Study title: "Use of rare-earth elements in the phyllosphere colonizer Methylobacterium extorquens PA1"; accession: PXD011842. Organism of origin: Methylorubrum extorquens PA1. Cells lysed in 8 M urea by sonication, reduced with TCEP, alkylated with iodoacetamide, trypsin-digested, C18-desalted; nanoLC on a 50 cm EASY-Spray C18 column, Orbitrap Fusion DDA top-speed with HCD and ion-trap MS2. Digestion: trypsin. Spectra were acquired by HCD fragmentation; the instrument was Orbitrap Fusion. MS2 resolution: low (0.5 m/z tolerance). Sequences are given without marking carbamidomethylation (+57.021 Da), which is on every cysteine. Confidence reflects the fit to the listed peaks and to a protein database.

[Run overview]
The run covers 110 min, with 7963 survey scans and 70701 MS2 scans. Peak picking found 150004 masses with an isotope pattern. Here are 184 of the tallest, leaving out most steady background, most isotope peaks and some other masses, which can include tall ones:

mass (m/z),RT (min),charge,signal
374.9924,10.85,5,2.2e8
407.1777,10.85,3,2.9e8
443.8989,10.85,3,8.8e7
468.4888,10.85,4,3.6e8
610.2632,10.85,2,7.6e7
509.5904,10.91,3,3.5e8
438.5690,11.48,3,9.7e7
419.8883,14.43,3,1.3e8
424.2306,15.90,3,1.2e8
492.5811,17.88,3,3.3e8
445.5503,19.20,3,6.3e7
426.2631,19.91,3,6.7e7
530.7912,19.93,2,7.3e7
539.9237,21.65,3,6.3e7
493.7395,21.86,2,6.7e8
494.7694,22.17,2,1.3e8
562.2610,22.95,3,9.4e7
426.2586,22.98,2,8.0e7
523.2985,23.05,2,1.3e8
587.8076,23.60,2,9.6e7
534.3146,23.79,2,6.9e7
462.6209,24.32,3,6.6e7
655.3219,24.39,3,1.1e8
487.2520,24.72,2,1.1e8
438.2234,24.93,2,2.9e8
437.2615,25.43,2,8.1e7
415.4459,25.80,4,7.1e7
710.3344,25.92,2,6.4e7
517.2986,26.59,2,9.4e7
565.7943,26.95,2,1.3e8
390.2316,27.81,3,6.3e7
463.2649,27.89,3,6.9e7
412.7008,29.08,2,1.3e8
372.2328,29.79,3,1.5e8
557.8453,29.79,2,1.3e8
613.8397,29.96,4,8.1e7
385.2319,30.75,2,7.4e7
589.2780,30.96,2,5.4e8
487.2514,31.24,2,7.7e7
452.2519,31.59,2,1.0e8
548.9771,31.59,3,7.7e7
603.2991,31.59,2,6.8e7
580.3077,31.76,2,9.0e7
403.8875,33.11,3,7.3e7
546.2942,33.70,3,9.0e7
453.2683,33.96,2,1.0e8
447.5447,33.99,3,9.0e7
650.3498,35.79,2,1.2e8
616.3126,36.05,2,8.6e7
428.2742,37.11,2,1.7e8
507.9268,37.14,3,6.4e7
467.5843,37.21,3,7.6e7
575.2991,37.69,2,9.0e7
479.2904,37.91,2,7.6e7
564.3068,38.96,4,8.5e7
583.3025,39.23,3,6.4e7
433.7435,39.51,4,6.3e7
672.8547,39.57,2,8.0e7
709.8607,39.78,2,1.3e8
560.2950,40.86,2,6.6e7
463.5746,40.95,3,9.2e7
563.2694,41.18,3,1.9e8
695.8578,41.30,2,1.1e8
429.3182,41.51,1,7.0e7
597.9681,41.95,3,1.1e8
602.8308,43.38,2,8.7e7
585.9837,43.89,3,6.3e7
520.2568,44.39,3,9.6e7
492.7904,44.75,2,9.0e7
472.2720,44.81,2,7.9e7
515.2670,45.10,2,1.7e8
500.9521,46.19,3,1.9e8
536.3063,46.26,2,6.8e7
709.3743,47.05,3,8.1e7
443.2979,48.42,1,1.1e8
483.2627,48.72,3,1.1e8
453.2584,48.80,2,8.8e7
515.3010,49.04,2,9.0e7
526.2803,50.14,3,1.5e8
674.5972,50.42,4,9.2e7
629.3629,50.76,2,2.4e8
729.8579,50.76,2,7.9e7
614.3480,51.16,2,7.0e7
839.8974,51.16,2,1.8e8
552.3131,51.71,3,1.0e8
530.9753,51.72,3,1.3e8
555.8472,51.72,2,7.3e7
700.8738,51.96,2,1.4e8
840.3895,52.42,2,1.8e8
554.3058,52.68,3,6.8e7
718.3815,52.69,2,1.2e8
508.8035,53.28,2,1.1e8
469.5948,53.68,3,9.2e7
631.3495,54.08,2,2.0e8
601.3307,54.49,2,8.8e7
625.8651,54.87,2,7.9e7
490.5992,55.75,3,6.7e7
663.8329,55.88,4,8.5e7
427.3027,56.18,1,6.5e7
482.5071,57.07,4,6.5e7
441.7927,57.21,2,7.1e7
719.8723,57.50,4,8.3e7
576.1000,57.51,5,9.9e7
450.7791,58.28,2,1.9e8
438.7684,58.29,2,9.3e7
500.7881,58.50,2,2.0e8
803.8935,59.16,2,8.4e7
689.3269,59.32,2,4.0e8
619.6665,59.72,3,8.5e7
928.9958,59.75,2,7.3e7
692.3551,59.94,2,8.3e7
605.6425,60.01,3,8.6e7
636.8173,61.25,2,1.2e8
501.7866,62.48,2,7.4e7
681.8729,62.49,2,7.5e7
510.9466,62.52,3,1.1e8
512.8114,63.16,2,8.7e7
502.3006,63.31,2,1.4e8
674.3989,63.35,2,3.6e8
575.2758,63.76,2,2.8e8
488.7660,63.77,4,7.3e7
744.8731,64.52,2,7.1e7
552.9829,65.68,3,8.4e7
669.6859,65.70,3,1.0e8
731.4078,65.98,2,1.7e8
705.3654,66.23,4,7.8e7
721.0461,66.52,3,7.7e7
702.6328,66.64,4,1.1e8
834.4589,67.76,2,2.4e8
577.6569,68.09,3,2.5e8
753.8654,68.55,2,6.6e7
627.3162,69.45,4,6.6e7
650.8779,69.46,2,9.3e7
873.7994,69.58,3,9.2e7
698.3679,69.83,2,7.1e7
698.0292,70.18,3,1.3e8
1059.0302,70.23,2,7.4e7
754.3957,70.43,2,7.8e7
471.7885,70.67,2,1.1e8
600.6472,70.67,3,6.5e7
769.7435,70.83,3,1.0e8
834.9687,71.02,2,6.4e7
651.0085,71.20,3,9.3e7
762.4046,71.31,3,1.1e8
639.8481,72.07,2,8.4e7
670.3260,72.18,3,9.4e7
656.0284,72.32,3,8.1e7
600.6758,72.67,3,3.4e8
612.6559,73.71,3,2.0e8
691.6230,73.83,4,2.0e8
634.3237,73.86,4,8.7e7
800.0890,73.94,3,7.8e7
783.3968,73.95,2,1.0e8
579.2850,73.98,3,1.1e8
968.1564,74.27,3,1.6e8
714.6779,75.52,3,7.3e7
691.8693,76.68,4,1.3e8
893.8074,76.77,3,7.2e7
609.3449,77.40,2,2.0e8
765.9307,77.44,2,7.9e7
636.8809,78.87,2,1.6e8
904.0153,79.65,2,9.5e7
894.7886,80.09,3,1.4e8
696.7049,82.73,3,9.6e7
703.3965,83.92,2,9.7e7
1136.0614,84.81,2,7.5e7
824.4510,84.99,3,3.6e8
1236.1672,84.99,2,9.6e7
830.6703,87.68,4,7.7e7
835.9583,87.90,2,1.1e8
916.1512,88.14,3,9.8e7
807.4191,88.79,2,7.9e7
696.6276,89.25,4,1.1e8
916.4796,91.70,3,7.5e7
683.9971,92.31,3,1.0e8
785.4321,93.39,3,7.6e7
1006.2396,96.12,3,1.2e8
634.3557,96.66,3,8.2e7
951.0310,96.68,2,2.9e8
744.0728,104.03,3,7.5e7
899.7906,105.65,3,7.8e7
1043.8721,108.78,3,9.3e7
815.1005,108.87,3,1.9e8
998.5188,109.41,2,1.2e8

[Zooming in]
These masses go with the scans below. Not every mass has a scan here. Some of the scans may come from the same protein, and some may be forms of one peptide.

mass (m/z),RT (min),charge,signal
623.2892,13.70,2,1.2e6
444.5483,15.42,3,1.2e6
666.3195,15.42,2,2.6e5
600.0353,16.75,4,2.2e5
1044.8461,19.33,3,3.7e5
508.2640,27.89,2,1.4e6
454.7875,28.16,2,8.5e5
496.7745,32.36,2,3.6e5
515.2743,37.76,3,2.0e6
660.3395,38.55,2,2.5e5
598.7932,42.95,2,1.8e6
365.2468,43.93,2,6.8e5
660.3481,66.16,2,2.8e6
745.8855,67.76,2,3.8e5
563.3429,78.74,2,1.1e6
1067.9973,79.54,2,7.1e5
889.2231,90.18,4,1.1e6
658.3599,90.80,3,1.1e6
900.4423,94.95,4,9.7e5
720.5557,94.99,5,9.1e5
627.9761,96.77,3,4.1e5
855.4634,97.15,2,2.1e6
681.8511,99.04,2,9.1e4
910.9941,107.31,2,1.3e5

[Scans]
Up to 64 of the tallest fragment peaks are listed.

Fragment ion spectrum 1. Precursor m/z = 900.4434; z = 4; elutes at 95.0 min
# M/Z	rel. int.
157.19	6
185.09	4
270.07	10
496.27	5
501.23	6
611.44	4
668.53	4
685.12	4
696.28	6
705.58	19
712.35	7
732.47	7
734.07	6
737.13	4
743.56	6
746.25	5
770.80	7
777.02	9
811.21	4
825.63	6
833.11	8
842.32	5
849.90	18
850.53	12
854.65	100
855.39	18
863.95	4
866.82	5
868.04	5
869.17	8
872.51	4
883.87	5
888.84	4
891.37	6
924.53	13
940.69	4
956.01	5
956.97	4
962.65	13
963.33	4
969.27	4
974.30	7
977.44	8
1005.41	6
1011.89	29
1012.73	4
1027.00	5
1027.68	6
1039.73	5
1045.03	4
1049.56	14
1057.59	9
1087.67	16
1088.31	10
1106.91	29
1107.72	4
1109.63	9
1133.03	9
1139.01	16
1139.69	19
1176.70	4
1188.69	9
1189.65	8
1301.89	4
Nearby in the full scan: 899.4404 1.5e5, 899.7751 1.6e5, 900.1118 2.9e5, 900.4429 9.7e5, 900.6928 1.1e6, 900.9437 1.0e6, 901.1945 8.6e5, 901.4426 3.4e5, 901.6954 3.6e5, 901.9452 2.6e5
Labelled peaks: b_2 (185.09) | y_2-H2O (270.07) | y_4 (496.27) | y_5 (611.44) | b_7-H2O (696.28) | y_6 (712.35) | y_14++ (833.11) | y_25+++ (962.65) | y_26+++ (1011.89) | y_18++ (1027.00) | y_27+++ (1049.56) | b_10-H2O (1057.59) | y_9 (1087.67) | y_29+++ (1106.91) | y_30-H2O+++ (1133.03) | y_30+++ (1139.01) | y_10 (1188.69) | y_10 iso1 (1189.65)
Proposed sequence: LAPGDLFDVFRDEATGETPEHITFEVTDAHLR
ID confidence: almost certain
Source protein: Uncharacterized protein (KEC54_12935, A0AAX3WPG5, Methylorubrum extorquens)

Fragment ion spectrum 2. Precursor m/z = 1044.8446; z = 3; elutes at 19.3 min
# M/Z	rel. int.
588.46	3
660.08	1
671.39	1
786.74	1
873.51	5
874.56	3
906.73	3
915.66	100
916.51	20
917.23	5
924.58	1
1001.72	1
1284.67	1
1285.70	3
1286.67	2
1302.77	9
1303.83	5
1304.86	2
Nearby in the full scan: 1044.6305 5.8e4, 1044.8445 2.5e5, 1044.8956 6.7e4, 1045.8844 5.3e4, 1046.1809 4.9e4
Labelled peaks: none made
Proposed sequence: unassigned

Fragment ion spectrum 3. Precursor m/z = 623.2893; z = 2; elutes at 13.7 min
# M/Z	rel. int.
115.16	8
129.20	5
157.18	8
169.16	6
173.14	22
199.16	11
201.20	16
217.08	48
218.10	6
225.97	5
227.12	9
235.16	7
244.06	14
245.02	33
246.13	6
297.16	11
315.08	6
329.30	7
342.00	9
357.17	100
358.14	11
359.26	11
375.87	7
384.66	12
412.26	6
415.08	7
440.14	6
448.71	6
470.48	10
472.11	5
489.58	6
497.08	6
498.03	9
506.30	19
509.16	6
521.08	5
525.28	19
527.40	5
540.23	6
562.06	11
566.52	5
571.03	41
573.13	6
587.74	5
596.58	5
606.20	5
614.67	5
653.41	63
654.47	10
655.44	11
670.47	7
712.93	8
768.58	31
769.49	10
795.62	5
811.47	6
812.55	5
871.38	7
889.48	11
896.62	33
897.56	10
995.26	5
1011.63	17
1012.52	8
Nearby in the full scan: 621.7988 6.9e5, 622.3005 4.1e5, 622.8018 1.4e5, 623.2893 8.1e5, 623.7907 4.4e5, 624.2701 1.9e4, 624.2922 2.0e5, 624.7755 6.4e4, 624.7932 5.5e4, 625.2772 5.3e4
Labelled peaks: a_2 (173.14) | b_2 (201.20) | y_2-H2O (217.08) | y_2 (235.16) | a_3 (329.30) | b_3 (357.17) | b_3 iso1 (358.14) | b_9++ (506.30) | b_5 (525.28) | b_10++ or y_10-H2O++ (571.03) | b_6 (653.41) | b_6 iso1 (654.47) | b_7 (768.58) | b_7 iso1 (769.49) | y_8-H2O (871.38) | y_8 (889.48) | b_8 (896.62) | b_8 iso1 (897.56) | b_9 (1011.63) | b_9 iso1 (1012.52)
Proposed sequence: SLRPAQDQDES
ID confidence: almost certain
Source protein: Uncharacterized protein (BK022_04880, A0A1S1P8M5, Methylorubrum extorquens)

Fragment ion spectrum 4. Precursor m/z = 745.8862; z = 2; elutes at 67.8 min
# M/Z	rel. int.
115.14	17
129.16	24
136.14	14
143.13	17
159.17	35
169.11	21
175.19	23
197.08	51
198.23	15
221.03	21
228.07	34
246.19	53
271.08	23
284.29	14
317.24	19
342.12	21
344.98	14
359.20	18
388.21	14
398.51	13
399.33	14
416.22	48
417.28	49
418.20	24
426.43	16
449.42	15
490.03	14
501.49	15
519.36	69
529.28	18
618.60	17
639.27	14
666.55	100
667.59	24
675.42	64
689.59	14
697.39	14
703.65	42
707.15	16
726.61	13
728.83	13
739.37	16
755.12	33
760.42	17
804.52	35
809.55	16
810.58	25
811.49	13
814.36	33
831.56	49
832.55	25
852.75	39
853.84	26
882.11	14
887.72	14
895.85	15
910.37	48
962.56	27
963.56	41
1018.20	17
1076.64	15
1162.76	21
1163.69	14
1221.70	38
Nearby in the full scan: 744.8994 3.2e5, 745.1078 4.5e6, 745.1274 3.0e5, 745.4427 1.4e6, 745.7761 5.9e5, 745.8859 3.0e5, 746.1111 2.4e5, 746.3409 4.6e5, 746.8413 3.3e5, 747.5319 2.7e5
Labelled peaks: a_2 (143.13) | y_1 (175.19) | b_3 (228.07) | y_2 (246.19) | y_3 (317.24) | a_5 (388.21) | b_5 (416.22) | a_6 (501.49) | b_6 (529.28) | y_7 (703.65) | y_8 (831.56) | y_8 iso1 (832.55) | y_9 (962.56) | y_11 (1162.76) | y_11 iso1 (1163.69)
Proposed sequence: GIGTSLMQASLDAAR
ID confidence: almost certain
Source protein: N-acetyltransferase (KEC54_01475, A0AAX3WFP1, Methylorubrum extorquens)

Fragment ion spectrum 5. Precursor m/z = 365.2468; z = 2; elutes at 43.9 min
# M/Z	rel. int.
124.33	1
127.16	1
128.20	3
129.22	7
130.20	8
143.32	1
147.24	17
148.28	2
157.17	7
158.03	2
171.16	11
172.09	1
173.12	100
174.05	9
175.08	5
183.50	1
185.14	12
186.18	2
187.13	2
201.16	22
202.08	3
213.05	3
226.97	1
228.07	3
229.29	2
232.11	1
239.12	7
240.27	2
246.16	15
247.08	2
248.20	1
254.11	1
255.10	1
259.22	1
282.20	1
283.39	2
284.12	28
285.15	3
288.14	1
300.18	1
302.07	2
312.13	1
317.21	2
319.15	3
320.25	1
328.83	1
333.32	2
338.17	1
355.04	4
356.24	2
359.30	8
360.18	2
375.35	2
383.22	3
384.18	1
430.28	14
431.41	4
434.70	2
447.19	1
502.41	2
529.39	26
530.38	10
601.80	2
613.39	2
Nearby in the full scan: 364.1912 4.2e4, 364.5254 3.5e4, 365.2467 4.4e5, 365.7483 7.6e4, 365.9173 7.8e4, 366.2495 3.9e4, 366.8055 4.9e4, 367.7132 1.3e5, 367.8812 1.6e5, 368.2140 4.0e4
Labelled peaks: y_1-H2O (129.22) | y_1-NH3 (130.20) | y_1 (147.24) | a_2 (173.12) | b_2 (201.16) | y_2 (246.16) | y_3 (359.30) | y_3 iso1 (360.18) | y_4 (430.28) | y_4 iso1 (431.41) | y_5 (529.39) | y_5 iso1 (530.38)
Proposed sequence: SLVALVK
ID confidence: highly likely
Source protein: Putative thiamine-phosphate pyrophosphorylase (TMP pyrophosphorylase) (TMP-PPase) (Thiamine-phosphate synthase) (KEC54_13310, A0A1P8QUG3, Methylorubrum extorquens)

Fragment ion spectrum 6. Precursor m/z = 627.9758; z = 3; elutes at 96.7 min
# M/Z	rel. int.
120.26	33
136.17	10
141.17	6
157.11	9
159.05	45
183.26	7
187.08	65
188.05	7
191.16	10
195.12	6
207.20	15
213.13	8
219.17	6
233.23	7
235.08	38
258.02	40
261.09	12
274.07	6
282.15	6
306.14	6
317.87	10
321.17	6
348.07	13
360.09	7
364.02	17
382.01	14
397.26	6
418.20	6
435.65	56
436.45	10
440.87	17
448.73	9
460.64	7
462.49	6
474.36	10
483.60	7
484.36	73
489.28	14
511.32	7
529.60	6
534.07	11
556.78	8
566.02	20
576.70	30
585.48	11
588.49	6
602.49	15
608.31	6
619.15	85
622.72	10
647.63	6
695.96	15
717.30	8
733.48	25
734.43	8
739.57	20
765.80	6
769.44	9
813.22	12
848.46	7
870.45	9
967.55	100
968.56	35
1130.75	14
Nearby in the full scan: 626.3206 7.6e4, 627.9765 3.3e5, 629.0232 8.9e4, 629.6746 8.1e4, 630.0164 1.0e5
Labelled peaks: F immonium (120.26) | Y immonium (136.17) | y_1-H2O (157.11) | W immonium (159.05) | b_2 (187.08) | b_3 (258.02) | y_3 (418.20) | y_7++ (435.65) | y_8++ (484.36) | y_4 (489.28) | y_9++ or y_14+++ (566.02) | y_5 (602.49) | y_11++ (695.96) | y_6 (733.48) | y_12++ (739.57) | y_13++ (813.22) | y_14++ (848.46) | y_7 (870.45) | y_8 (967.55) | y_8 iso1 (968.56) | y_9 (1130.75)
Proposed sequence: DAAFSFLYPHMLAGWR
ID confidence: almost certain
Source protein: Hydrogenobyrinate a,c-diamide synthase (cobB, A0AAX3WK85, Methylorubrum extorquens)

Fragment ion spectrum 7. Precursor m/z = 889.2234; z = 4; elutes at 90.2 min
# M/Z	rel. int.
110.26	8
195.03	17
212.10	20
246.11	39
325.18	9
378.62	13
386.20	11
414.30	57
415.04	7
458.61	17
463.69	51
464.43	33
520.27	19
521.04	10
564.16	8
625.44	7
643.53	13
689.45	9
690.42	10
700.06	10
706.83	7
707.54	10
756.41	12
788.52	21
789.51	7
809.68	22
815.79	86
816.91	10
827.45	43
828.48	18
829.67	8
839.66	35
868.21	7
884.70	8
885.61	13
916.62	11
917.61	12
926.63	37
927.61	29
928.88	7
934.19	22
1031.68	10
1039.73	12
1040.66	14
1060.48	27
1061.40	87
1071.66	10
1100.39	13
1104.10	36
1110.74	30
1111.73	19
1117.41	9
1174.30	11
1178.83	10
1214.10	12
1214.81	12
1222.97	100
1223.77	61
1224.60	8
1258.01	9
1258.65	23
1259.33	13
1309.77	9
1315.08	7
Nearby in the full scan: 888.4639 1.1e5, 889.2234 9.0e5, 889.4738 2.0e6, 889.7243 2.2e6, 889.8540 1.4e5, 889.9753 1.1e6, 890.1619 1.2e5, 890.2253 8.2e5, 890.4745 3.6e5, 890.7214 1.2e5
Labelled peaks: none made
Proposed sequence: no confident match

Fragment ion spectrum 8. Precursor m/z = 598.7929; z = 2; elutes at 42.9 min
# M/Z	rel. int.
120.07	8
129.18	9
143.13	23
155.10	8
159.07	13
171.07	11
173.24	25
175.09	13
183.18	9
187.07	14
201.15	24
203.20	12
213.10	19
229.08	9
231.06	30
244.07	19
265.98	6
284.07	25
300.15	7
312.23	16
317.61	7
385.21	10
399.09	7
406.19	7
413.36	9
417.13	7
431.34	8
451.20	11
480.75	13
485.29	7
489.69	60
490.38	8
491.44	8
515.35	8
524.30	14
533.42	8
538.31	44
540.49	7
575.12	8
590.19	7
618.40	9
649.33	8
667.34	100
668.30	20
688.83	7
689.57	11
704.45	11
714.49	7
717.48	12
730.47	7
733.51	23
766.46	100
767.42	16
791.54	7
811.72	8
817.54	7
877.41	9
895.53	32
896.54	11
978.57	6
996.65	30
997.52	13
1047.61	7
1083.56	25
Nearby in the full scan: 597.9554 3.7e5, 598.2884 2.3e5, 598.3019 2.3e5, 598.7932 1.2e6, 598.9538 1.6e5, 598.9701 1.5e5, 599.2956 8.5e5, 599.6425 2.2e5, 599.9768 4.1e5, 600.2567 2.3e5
Labelled peaks: F immonium (120.07) | a_2 (173.24) | y_1 (175.09) | b_2-H2O (183.18) | b_2 (201.15) | b_4 (431.34) | y_3 (451.20) | y_8-H2O++ (489.69) | y_9-H2O++ (533.42) | y_4 (538.31) | y_5-H2O (649.33) | y_5 (667.34) | y_5 iso1 (668.30) | y_6 (766.46) | y_6 iso1 (767.42) | y_7-H2O (877.41) | y_7 (895.53) | y_7 iso1 (896.54) | y_8-H2O (978.57) | y_8 (996.65) | y_8 iso1 (997.52) | y_9 (1083.56)
Proposed sequence: LSTEVESFER
ID confidence: almost certain
Source protein: Probable malate:quinone oxidoreductase (mqo, A0A2N9AV24, Methylorubrum extorquens)

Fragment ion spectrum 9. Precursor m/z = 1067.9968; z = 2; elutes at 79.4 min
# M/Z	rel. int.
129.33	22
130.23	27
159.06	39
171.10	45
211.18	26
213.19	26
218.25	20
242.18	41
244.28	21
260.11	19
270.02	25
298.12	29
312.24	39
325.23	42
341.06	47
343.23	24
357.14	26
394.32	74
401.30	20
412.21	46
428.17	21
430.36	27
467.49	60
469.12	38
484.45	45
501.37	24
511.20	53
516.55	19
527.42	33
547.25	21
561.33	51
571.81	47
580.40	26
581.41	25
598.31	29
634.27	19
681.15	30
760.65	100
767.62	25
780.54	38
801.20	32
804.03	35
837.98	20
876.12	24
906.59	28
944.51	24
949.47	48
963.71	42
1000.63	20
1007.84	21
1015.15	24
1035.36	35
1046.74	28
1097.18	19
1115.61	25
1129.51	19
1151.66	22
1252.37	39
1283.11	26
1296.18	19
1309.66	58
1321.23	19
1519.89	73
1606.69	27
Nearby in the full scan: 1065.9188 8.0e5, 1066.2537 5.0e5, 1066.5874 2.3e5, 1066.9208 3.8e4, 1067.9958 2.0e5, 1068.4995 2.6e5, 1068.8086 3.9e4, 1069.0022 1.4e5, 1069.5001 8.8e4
Labelled peaks: W immonium (159.06) | b_2 (171.10) | b_3 (242.18) | b_4-H2O (325.23) | b_4 (343.23) | a_5 (501.37) | b_5-H2O (511.20) | y_5 (561.33) | b_6-H2O (598.31) | y_13++ (760.65) | y_14++ (804.03) | y_9 (1151.66) | y_10 (1252.37) | y_11 (1309.66) | y_13 (1519.89) | y_14 (1606.69)
Proposed sequence: VAATWSPLGTDCEWGEVTR
ID confidence: almost certain
Source protein: Probable malate:quinone oxidoreductase (mqo, A0A2N9AV24, Methylorubrum extorquens)

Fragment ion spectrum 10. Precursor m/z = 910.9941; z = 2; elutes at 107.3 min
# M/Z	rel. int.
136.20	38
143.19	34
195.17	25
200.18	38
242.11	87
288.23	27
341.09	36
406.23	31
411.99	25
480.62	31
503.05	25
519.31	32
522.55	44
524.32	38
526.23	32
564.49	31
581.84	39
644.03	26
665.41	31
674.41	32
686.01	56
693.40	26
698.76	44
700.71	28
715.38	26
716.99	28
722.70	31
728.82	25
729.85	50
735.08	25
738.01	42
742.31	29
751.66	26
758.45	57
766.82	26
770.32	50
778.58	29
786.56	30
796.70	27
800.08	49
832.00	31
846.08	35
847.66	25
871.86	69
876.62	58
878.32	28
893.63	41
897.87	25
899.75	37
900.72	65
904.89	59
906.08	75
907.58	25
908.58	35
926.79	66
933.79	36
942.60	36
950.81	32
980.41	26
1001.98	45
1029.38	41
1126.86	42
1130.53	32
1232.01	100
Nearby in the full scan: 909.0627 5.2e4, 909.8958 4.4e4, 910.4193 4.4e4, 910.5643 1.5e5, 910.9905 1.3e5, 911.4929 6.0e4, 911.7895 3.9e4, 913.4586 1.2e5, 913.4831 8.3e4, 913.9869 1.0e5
Labelled peaks: none made
Proposed sequence: not identified

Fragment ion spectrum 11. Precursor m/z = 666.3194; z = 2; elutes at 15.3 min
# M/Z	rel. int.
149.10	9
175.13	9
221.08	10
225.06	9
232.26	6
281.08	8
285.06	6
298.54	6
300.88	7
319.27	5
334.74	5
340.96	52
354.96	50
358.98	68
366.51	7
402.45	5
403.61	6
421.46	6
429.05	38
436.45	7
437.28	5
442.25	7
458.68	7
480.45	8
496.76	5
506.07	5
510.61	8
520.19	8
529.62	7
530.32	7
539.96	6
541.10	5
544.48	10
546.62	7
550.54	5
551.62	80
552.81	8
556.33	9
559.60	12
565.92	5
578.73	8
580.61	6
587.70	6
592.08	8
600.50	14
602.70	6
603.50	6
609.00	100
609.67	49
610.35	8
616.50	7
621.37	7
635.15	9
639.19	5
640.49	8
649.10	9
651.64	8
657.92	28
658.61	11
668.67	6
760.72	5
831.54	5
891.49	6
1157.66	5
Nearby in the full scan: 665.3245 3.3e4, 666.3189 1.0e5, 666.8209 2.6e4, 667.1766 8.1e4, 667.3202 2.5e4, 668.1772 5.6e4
Labelled peaks: y_1 (175.13) | y_2 (232.26) | a_3 or b_7++ (358.98) | y_4 (442.25) | y_11++ (551.62) | y_12++ (609.00) | y_6 (616.50) | y_9 (831.54) | b_12 (1157.66)
Proposed sequence: DDRNAGSSSPIGR
ID confidence: highly likely
Source protein: TFIIS helical bundle-like domain containing protein (BK022_05250, A0A1S1P393, Methylorubrum extorquens)

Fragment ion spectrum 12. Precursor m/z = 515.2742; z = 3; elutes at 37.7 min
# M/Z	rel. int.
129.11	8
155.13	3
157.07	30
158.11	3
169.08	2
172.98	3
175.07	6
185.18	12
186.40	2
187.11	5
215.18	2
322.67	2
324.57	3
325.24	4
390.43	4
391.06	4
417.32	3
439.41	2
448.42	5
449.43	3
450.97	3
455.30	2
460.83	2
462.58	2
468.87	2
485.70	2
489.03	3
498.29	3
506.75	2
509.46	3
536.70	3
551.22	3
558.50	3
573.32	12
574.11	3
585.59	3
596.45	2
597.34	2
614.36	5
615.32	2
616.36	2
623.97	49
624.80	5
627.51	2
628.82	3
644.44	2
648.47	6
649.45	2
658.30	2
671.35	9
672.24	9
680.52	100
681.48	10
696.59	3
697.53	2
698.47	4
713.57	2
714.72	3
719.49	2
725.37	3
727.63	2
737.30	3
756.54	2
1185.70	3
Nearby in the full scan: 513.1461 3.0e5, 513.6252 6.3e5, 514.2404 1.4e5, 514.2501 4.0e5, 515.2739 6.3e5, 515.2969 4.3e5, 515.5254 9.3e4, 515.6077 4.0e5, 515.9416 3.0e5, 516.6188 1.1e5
Labelled peaks: a_2 or y_1-H2O (157.07) | y_1 (175.07) | b_2 (185.18) | y_3 (417.32) | y_4 or y_9++ (573.32) | y_10++ (623.97) | y_5 (644.44) | y_11-H2O++ (671.35) | y_11++ (680.52)
Proposed sequence: AILTDEQEARLER
ID confidence: almost certain
Source protein: Uncharacterized protein (KEC54_12935, A0AAX3WPG5, Methylorubrum extorquens)

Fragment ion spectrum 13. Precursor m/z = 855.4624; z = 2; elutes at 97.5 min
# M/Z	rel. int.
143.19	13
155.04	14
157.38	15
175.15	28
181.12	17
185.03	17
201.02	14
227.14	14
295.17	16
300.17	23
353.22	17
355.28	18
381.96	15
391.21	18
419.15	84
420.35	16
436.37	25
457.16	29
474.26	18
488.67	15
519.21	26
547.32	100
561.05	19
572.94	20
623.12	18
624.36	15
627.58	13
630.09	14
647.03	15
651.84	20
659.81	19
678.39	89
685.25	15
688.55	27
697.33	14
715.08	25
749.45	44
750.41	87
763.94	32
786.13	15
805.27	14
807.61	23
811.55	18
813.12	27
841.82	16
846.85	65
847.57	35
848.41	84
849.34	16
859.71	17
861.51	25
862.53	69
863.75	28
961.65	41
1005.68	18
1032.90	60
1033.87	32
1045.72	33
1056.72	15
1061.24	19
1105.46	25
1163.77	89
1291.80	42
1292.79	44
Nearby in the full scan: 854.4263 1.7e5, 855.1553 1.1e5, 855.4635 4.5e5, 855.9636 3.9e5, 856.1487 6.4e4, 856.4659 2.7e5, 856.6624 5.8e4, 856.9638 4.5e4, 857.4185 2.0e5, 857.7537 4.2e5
Labelled peaks: y_1 (175.15) | a_4 (391.21) | b_4 (419.15) | y_4 (474.26) | b_5 (547.32) | b_6 (678.39) | y_13++ (715.08) | b_7 (749.45) | y_14++ (750.41) | prec-H2O++ (846.85) | b_8 (848.41) | b_8 iso1 (849.34) | y_8 (862.53) | y_9 (961.65) | y_11 (1163.77) | y_12 (1291.80)
Proposed sequence: (pyro)-QVAHQMAVGFLASVLR
ID confidence: almost certain
Source protein: Uncharacterized protein (BK022_04880, A0A1S1P8M5, Methylorubrum extorquens)

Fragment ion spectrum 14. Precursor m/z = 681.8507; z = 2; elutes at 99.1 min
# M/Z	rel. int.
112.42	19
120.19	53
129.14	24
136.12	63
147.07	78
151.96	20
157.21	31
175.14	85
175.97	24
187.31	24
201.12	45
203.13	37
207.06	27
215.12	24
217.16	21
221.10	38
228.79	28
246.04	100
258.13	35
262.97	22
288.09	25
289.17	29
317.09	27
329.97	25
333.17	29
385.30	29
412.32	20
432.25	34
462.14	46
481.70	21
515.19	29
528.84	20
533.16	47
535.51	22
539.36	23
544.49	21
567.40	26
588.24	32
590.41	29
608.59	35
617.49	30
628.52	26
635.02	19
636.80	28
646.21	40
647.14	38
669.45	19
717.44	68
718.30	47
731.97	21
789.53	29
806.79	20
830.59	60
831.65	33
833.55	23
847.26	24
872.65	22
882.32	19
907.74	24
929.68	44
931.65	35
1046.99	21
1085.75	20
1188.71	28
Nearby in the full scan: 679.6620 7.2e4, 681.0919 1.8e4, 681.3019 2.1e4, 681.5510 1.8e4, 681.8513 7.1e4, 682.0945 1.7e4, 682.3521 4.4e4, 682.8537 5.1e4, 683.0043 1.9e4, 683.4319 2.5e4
Labelled peaks: y_1-H2O (129.14) | y_1 or a_1 (147.07) | b_1 (175.14) | b_2 (246.04) | a_3 (289.17) | b_3 (317.09) | b_4 (432.25) | y_4 (462.14) | b_5-H2O or y_5-H2O (515.19) | b_5 or y_5 (533.16) | y_6 or b_6 (646.21) | y_7 (717.44) | y_8 (830.59) | y_8 iso1 (831.65) | y_9 (931.65) | y_12 (1188.71)
Proposed sequence: (carb)-MAADTLALADSLK
ID confidence: highly likely
Source protein: Putative alpha/beta hydrolase (TK0001_2612, A0A2N9APC6, Methylorubrum extorquens)

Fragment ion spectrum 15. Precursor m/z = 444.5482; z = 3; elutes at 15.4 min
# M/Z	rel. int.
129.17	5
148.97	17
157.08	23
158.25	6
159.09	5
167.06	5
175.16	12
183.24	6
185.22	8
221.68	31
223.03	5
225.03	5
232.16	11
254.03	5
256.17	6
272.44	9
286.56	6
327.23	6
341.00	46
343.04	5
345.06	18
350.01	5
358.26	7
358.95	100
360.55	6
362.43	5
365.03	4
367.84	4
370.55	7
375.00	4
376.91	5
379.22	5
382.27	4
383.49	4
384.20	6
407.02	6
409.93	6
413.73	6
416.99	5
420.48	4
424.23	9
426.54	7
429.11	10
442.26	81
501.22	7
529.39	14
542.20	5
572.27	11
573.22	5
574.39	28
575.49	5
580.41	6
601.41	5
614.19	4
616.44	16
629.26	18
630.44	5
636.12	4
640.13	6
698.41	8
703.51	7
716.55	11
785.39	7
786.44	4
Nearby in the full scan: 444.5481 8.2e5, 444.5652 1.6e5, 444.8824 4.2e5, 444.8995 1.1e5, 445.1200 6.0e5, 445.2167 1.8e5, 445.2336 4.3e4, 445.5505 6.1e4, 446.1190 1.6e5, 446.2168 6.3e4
Same neutral mass as scan 11, at another charge and at about the same time. The peaks in common include scan 11's y_1, y_2, y_4 and y_6.
Labelled peaks: y_1-H2O (157.08) | y_1 (175.16) | y_4++ (221.68) | y_2 (232.16) | y_3-H2O (327.23) | b_7++ (358.95) | y_4-H2O (424.23) | y_4 (442.26) | b_4 (501.22) | y_5 (529.39) | b_5 (572.27) | b_5 iso1 (573.22) | y_6 (616.44) | b_6 (629.26) | b_6 iso1 (630.44)
Proposed sequence: DDRNAGSSSPIGR
ID confidence: almost certain
Source protein: TFIIS helical bundle-like domain containing protein (BK022_05250, A0A1S1P393, Methylorubrum extorquens)

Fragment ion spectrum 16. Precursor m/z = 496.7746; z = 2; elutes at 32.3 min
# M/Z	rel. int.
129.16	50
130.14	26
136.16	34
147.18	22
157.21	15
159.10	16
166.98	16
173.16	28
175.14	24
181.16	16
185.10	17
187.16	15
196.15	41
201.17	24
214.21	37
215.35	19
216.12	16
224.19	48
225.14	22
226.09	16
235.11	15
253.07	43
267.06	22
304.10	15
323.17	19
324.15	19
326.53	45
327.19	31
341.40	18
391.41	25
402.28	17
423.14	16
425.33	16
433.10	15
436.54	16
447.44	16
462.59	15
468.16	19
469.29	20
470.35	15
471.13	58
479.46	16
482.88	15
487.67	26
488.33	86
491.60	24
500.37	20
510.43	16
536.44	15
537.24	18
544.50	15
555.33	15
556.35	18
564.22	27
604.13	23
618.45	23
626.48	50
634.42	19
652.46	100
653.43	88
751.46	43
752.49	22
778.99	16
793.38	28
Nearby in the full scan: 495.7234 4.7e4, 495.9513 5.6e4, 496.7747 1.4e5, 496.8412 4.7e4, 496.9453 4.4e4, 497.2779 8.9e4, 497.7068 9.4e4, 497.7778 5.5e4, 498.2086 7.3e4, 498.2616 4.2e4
Labelled peaks: y_1-H2O (129.16) | Y immonium (136.16) | y_1 (147.18) | a_2 (214.21) | b_2-H2O (224.19) | b_3-H2O (323.17) | b_3-NH3 (324.15) | y_6++ (326.53) | b_3 (341.40) | y_4 (468.16) | prec-H2O++ (487.67) | y_5 (555.33) | y_6 (652.46) | y_7 (751.46) | y_7 iso1 (752.49)
Proposed sequence: QIVPSYGTK
ID confidence: almost certain
Source protein: Probable malate:quinone oxidoreductase (mqo, A0A2N9AV24, Methylorubrum extorquens)

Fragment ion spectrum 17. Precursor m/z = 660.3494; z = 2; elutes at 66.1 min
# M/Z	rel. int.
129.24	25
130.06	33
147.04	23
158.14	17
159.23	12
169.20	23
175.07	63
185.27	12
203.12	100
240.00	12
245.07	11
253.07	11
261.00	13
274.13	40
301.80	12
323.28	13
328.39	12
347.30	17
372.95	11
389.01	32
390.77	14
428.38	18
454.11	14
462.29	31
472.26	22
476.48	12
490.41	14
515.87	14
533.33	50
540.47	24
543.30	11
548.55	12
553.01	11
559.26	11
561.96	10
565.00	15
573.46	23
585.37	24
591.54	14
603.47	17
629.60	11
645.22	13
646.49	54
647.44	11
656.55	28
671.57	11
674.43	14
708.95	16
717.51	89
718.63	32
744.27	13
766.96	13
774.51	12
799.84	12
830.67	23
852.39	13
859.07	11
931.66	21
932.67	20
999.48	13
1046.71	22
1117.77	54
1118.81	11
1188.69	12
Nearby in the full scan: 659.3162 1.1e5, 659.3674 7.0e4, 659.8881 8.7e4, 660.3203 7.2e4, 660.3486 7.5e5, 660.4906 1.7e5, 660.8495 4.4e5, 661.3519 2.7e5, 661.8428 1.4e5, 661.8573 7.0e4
Relative to scan 14, the neutral mass is about 43.00 Da lighter. The peaks in common include scan 14's y_4, y_7, y_8, y_9 and y_12. Moved by the same mass: scan 14's b_2 to 203.12, b_3 to 274.13, b_4 to 389.01.
Labelled peaks: y_1-H2O (129.24) | y_1 (147.04) | a_2 (175.07) | b_2-H2O (185.27) | b_2 (203.12) | b_3 (274.13) | y_3 (347.30) | b_4 (389.01) | y_4 (462.29) | b_5-H2O (472.26) | b_5 (490.41) | y_5 (533.33) | b_6-H2O (585.37) | b_6 (603.47) | y_6 (646.49) | y_6 iso1 (647.44) | b_7 (674.43) | y_7 (717.51) | y_7 iso1 (718.63) | y_8 (830.67) | y_9 (931.66) | y_10 (1046.71) | y_11 (1117.77) | y_11 iso1 (1118.81) | y_12 (1188.69)
Proposed sequence: MAADTLALADSLK
ID confidence: almost certain
Source protein: Putative alpha/beta hydrolase (TK0001_2612, A0A2N9APC6, Methylorubrum extorquens)

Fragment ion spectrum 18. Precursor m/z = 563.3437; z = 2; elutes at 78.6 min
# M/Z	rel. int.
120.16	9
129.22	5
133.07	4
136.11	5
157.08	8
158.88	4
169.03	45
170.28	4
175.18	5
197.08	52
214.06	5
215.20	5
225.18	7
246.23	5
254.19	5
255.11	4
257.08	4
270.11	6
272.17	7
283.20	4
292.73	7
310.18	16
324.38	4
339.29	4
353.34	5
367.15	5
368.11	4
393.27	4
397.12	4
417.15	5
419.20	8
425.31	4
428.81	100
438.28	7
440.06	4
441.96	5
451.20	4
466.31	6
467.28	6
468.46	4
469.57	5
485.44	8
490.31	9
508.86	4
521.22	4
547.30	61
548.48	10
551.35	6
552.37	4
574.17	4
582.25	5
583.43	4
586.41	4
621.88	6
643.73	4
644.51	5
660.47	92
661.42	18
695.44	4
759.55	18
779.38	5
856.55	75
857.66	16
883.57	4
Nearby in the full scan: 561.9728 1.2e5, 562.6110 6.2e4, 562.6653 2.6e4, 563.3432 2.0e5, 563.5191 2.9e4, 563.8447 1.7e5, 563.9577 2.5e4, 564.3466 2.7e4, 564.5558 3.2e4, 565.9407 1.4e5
Labelled peaks: F immonium (120.16) | y_1 (175.18) | y_2-H2O (254.19) | b_3 (270.11) | y_2 (272.17) | a_4 (339.29) | b_4 (367.15) | y_3 (419.20) | y_8++ (428.81) | a_5 (438.28) | b_5 (466.31) | y_4 (490.31) | y_5 (547.30) | y_5 iso1 (548.48) | a_6 (551.35) | y_6 (660.47) | y_6 iso1 (661.42) | y_7 (759.55) | y_8 (856.55) | y_8 iso1 (857.66)
Proposed sequence: VGLPVLGAFPR
ID confidence: almost certain
Source protein: Hydrogenobyrinate a,c-diamide synthase (cobB, A0AAX3WK85, Methylorubrum extorquens)

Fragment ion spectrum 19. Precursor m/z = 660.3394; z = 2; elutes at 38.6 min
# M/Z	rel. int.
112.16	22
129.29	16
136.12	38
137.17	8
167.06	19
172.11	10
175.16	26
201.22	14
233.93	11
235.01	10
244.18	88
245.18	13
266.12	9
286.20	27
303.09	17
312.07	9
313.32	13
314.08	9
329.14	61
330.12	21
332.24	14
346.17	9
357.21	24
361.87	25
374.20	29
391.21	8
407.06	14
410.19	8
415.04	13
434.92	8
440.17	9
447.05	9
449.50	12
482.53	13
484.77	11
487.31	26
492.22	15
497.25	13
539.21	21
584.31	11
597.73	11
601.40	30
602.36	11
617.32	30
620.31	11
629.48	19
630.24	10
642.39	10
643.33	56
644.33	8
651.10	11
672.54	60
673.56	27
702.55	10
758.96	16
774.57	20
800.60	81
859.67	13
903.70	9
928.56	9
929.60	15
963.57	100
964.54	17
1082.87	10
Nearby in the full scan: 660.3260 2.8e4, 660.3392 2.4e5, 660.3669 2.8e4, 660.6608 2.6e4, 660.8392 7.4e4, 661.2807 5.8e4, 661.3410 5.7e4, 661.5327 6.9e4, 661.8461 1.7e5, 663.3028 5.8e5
Labelled peaks: Y immonium (136.12) | y_1 (175.16) | b_3 (244.18) | y_2-NH3 (286.20) | y_2 (303.09) | a_4 (329.14) | b_4 (357.21) | y_3 (374.20) | y_8++ (482.53) | y_4 (487.31) | a_5 (492.22) | y_5 (601.40) | y_5 iso1 (602.36) | a_6 (620.31) | y_6 (672.54) | y_6 iso1 (673.56) | y_7 (800.60) | b_9-H2O (928.56) | y_8 (963.57) | y_8 iso1 (964.54)
Proposed sequence: AGDIYQANIAQR
ID confidence: almost certain
Source protein: aminodeoxychorismate synthase (pabB, A0AAX3WEC8, Methylorubrum extorquens)

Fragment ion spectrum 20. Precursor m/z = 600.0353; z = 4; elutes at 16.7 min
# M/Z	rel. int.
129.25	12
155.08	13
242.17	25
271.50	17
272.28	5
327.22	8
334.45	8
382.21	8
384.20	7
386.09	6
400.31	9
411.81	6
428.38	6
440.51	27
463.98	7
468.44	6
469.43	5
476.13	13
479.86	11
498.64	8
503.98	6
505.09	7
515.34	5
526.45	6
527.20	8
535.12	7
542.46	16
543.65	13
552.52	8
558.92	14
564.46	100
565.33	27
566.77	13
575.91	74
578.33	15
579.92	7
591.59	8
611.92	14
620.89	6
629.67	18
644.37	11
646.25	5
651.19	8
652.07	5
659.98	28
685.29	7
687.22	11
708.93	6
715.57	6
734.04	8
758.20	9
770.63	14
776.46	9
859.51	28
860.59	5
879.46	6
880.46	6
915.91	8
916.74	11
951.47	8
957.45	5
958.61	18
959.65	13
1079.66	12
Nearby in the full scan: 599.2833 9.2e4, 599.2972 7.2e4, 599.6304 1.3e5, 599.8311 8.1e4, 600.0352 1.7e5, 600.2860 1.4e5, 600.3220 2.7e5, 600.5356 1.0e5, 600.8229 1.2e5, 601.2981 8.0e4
Labelled peaks: b_2 (129.25) | y_4-H2O (400.31) | b_9++ (411.81) | y_13+++ (440.51) | y_11++ (575.91) | y_6 (644.37) | y_13++ (659.98) | y_23+++ (776.46) | y_8 (859.51) | y_8 iso1 (860.59) | y_18++ (915.91) | b_10 (951.47) | b_11 (1079.66)
Proposed sequence: AGAETHPTGEQPAPGHSQPEGVSR
ID confidence: almost certain
Source protein: Uncharacterized protein (Mchl_1323, B7KR02, Methylorubrum extorquens)

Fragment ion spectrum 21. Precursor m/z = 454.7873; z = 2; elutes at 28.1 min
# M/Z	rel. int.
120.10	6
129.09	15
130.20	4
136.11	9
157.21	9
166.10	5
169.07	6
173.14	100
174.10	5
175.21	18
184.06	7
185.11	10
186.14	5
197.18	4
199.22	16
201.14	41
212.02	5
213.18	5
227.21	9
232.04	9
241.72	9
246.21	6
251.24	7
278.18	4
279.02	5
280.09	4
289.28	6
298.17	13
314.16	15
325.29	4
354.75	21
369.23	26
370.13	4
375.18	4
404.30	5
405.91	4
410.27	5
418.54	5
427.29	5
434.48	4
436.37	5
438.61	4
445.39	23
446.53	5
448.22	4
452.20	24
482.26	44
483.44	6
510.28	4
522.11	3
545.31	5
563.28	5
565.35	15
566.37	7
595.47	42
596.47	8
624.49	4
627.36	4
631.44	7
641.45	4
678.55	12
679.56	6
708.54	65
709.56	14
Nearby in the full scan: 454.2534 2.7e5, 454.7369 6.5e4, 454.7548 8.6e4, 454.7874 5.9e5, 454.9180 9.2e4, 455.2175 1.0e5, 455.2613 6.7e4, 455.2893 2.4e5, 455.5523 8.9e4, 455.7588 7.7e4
Labelled peaks: y_1-H2O (157.21) | a_2 (173.14) | y_1 (175.21) | b_2 (201.14) | y_2 (232.04) | y_4++ (241.72) | y_5++ (298.17) | b_3 (314.16) | y_6++ (354.75) | y_3 (369.23) | y_3 iso1 (370.13) | b_4 (427.29) | y_4 (482.26) | y_4 iso1 (483.44) | y_5 (595.47) | y_5 iso1 (596.47) | y_6 (708.54) | y_6 iso1 (709.56)
Proposed sequence: TVLLLHGR
ID confidence: almost certain
Source protein: Putative alpha/beta hydrolase (TK0001_2612, A0A2N9APC6, Methylorubrum extorquens)

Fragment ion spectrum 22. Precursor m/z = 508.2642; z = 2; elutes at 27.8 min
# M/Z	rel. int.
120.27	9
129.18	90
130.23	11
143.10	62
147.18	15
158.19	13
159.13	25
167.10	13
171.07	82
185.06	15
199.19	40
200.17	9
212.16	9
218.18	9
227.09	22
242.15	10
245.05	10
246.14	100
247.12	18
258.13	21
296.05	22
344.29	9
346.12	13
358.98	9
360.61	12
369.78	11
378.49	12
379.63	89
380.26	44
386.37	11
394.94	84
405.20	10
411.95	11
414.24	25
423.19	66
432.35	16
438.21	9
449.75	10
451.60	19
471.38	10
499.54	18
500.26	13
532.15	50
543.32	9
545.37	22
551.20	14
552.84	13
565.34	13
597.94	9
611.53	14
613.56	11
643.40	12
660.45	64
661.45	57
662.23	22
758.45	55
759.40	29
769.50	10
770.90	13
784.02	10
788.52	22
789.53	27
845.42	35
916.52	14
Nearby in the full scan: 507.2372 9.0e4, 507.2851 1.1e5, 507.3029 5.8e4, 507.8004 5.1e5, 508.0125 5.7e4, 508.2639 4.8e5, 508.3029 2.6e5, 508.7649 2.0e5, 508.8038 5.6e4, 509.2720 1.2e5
Labelled peaks: y_1-H2O (129.18) | a_2 (143.10) | y_1 (147.18) | W immonium (159.13) | b_2 (171.07) | y_2 (218.18) | b_3 (258.13) | y_3 (346.12) | y_6++ (379.63) | y_7++ (423.19) | prec-H2O++ (499.54) | y_4 (532.15) | y_6 (758.45) | y_6 iso1 (759.40) | y_7 (845.42) | y_8 (916.52)
Proposed sequence: VASPEWQAK
ID confidence: almost certain
Source protein: Probable malate:quinone oxidoreductase (mqo, A0A2N9AV24, Methylorubrum extorquens)

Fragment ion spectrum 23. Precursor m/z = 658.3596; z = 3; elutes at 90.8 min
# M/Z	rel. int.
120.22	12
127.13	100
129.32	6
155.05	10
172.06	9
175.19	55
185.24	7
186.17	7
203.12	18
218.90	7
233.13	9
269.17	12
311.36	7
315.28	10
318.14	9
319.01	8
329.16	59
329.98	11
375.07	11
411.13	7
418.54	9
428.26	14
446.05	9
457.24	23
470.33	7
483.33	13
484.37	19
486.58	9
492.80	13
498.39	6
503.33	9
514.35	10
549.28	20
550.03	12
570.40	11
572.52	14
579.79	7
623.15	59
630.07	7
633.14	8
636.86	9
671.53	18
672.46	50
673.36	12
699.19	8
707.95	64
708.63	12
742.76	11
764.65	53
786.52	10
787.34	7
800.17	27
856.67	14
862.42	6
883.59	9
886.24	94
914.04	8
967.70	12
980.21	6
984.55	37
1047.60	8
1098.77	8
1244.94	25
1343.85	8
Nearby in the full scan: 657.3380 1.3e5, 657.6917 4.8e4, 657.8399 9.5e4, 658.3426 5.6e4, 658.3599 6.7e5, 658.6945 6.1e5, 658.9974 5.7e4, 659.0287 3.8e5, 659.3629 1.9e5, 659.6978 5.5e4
Labelled peaks: F immonium (120.22) | y_1 (175.19) | b_2-H2O (185.24) | b_2 (203.12) | y_3-H2O (311.36) | y_3 (329.16) | b_4 (375.07) | b_5-H2O (428.26) | b_5 (446.05) | y_4 (457.24) | b_10-H2O++ (486.58) | y_9++ (492.80) | y_10++ (549.28) | y_5 (570.40) | y_11++ (623.15) | y_6 (671.53) | y_12++ (672.46) | y_13-H2O++ (699.19) | y_13++ (707.95) | y_7 (742.76) | y_14++ (764.65) | y_15++ (800.17) | y_8 (856.67) | b_17-H2O++ (862.42) | y_17++ (886.24) | y_9 (984.55) | y_11 (1244.94) | y_12 (1343.85)
Proposed sequence: AMGDALAVFLQNATLKPGR
ID confidence: almost certain
Source protein: Uncharacterized protein (KEC54_12935, A0AAX3WPG5, Methylorubrum extorquens)

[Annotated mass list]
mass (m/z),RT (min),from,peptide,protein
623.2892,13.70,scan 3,SLRPAQDQDES,Uncharacterized protein (A0A1S1P8M5)
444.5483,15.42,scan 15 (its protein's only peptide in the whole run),DDRNAGSSSPIGR,TFIIS helical bundle-like domain containing protein (A0A1S1P393) (rests on one peptide)
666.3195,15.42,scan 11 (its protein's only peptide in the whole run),DDRNAGSSSPIGR,TFIIS helical bundle-like domain containing protein (A0A1S1P393) (rests on one peptide)
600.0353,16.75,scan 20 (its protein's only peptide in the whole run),AGAETHPTGEQPAPGHSQPEGVSR,Uncharacterized protein (B7KR02) (rests on one peptide)
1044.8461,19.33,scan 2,unknown,-
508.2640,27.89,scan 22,VASPEWQAK,mqo
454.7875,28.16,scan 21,TVLLLHGR,Putative alpha/beta hydrolase (A0A2N9APC6)
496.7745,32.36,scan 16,QIVPSYGTK,mqo
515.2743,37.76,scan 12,AILTDEQEARLER,Uncharacterized protein (A0AAX3WPG5)
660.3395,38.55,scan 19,AGDIYQANIAQR,pabB
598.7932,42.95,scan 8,LSTEVESFER,mqo
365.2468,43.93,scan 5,SLVALVK,Putative thiamine-phosphate pyrophosphorylase (TMP pyrophosphorylase) (TMP-PPase) (Thiamine-phosphate synthase) (A0A1P8QUG3)
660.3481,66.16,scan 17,MAADTLALADSLK,Putative alpha/beta hydrolase (A0A2N9APC6)
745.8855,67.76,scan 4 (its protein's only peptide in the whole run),GIGTSLMQASLDAAR,N-acetyltransferase (A0AAX3WFP1) (rests on one peptide)
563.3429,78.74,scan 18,VGLPVLGAFPR,cobB
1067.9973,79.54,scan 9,VAATWSPLGTDCEWGEVTR,mqo
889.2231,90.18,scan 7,unknown,-
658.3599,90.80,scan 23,AMGDALAVFLQNATLKPGR,Uncharacterized protein (A0AAX3WPG5)
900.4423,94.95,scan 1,LAPGDLFDVFRDEATGETPEHITFEVTDAHLR,Uncharacterized protein (A0AAX3WPG5)
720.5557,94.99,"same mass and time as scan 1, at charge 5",LAPGDLFDVFRDEATGETPEHITFEVTDAHLR,Uncharacterized protein (A0AAX3WPG5)
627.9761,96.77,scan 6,DAAFSFLYPHMLAGWR,cobB
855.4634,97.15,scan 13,(pyro)-QVAHQMAVGFLASVLR,Uncharacterized protein (A0A1S1P8M5)
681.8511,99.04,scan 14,(carb)-MAADTLALADSLK,Putative alpha/beta hydrolase (A0A2N9APC6)
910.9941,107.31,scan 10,unknown,-

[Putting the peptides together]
- Scans 1, 12 and 23: 3 peptides of Uncharacterized protein (KEC54_12935, A0AAX3WPG5, Methylorubrum extorquens). These scans cover residues 65-83, 93-124 and 174-186 of its 221 residues.
- Scans 3 and 13: 2 peptides of Uncharacterized protein (BK022_04880, A0A1S1P8M5, Methylorubrum extorquens). These scans cover residues 35-50 and 92-102 of its 102 residues.
- Scans 6 and 18: 2 peptides of Hydrogenobyrinate a,c-diamide synthase (cobB, A0AAX3WK85, Methylorubrum extorquens). These scans cover residues 172-182 and 252-267 of its 441 residues.
- Scans 8, 9, 16 and 22: 4 peptides of Probable malate:quinone oxidoreductase (mqo, A0A2N9AV24, Methylorubrum extorquens). These scans cover residues 216-234, 250-259, 499-507 and 510-518 of its 568 residues.
- Scans 14, 17 and 21: 2 peptides of Putative alpha/beta hydrolase (TK0001_2612, A0A2N9APC6, Methylorubrum extorquens). These scans cover residues 75-82 and 126-138 of its 339 residues.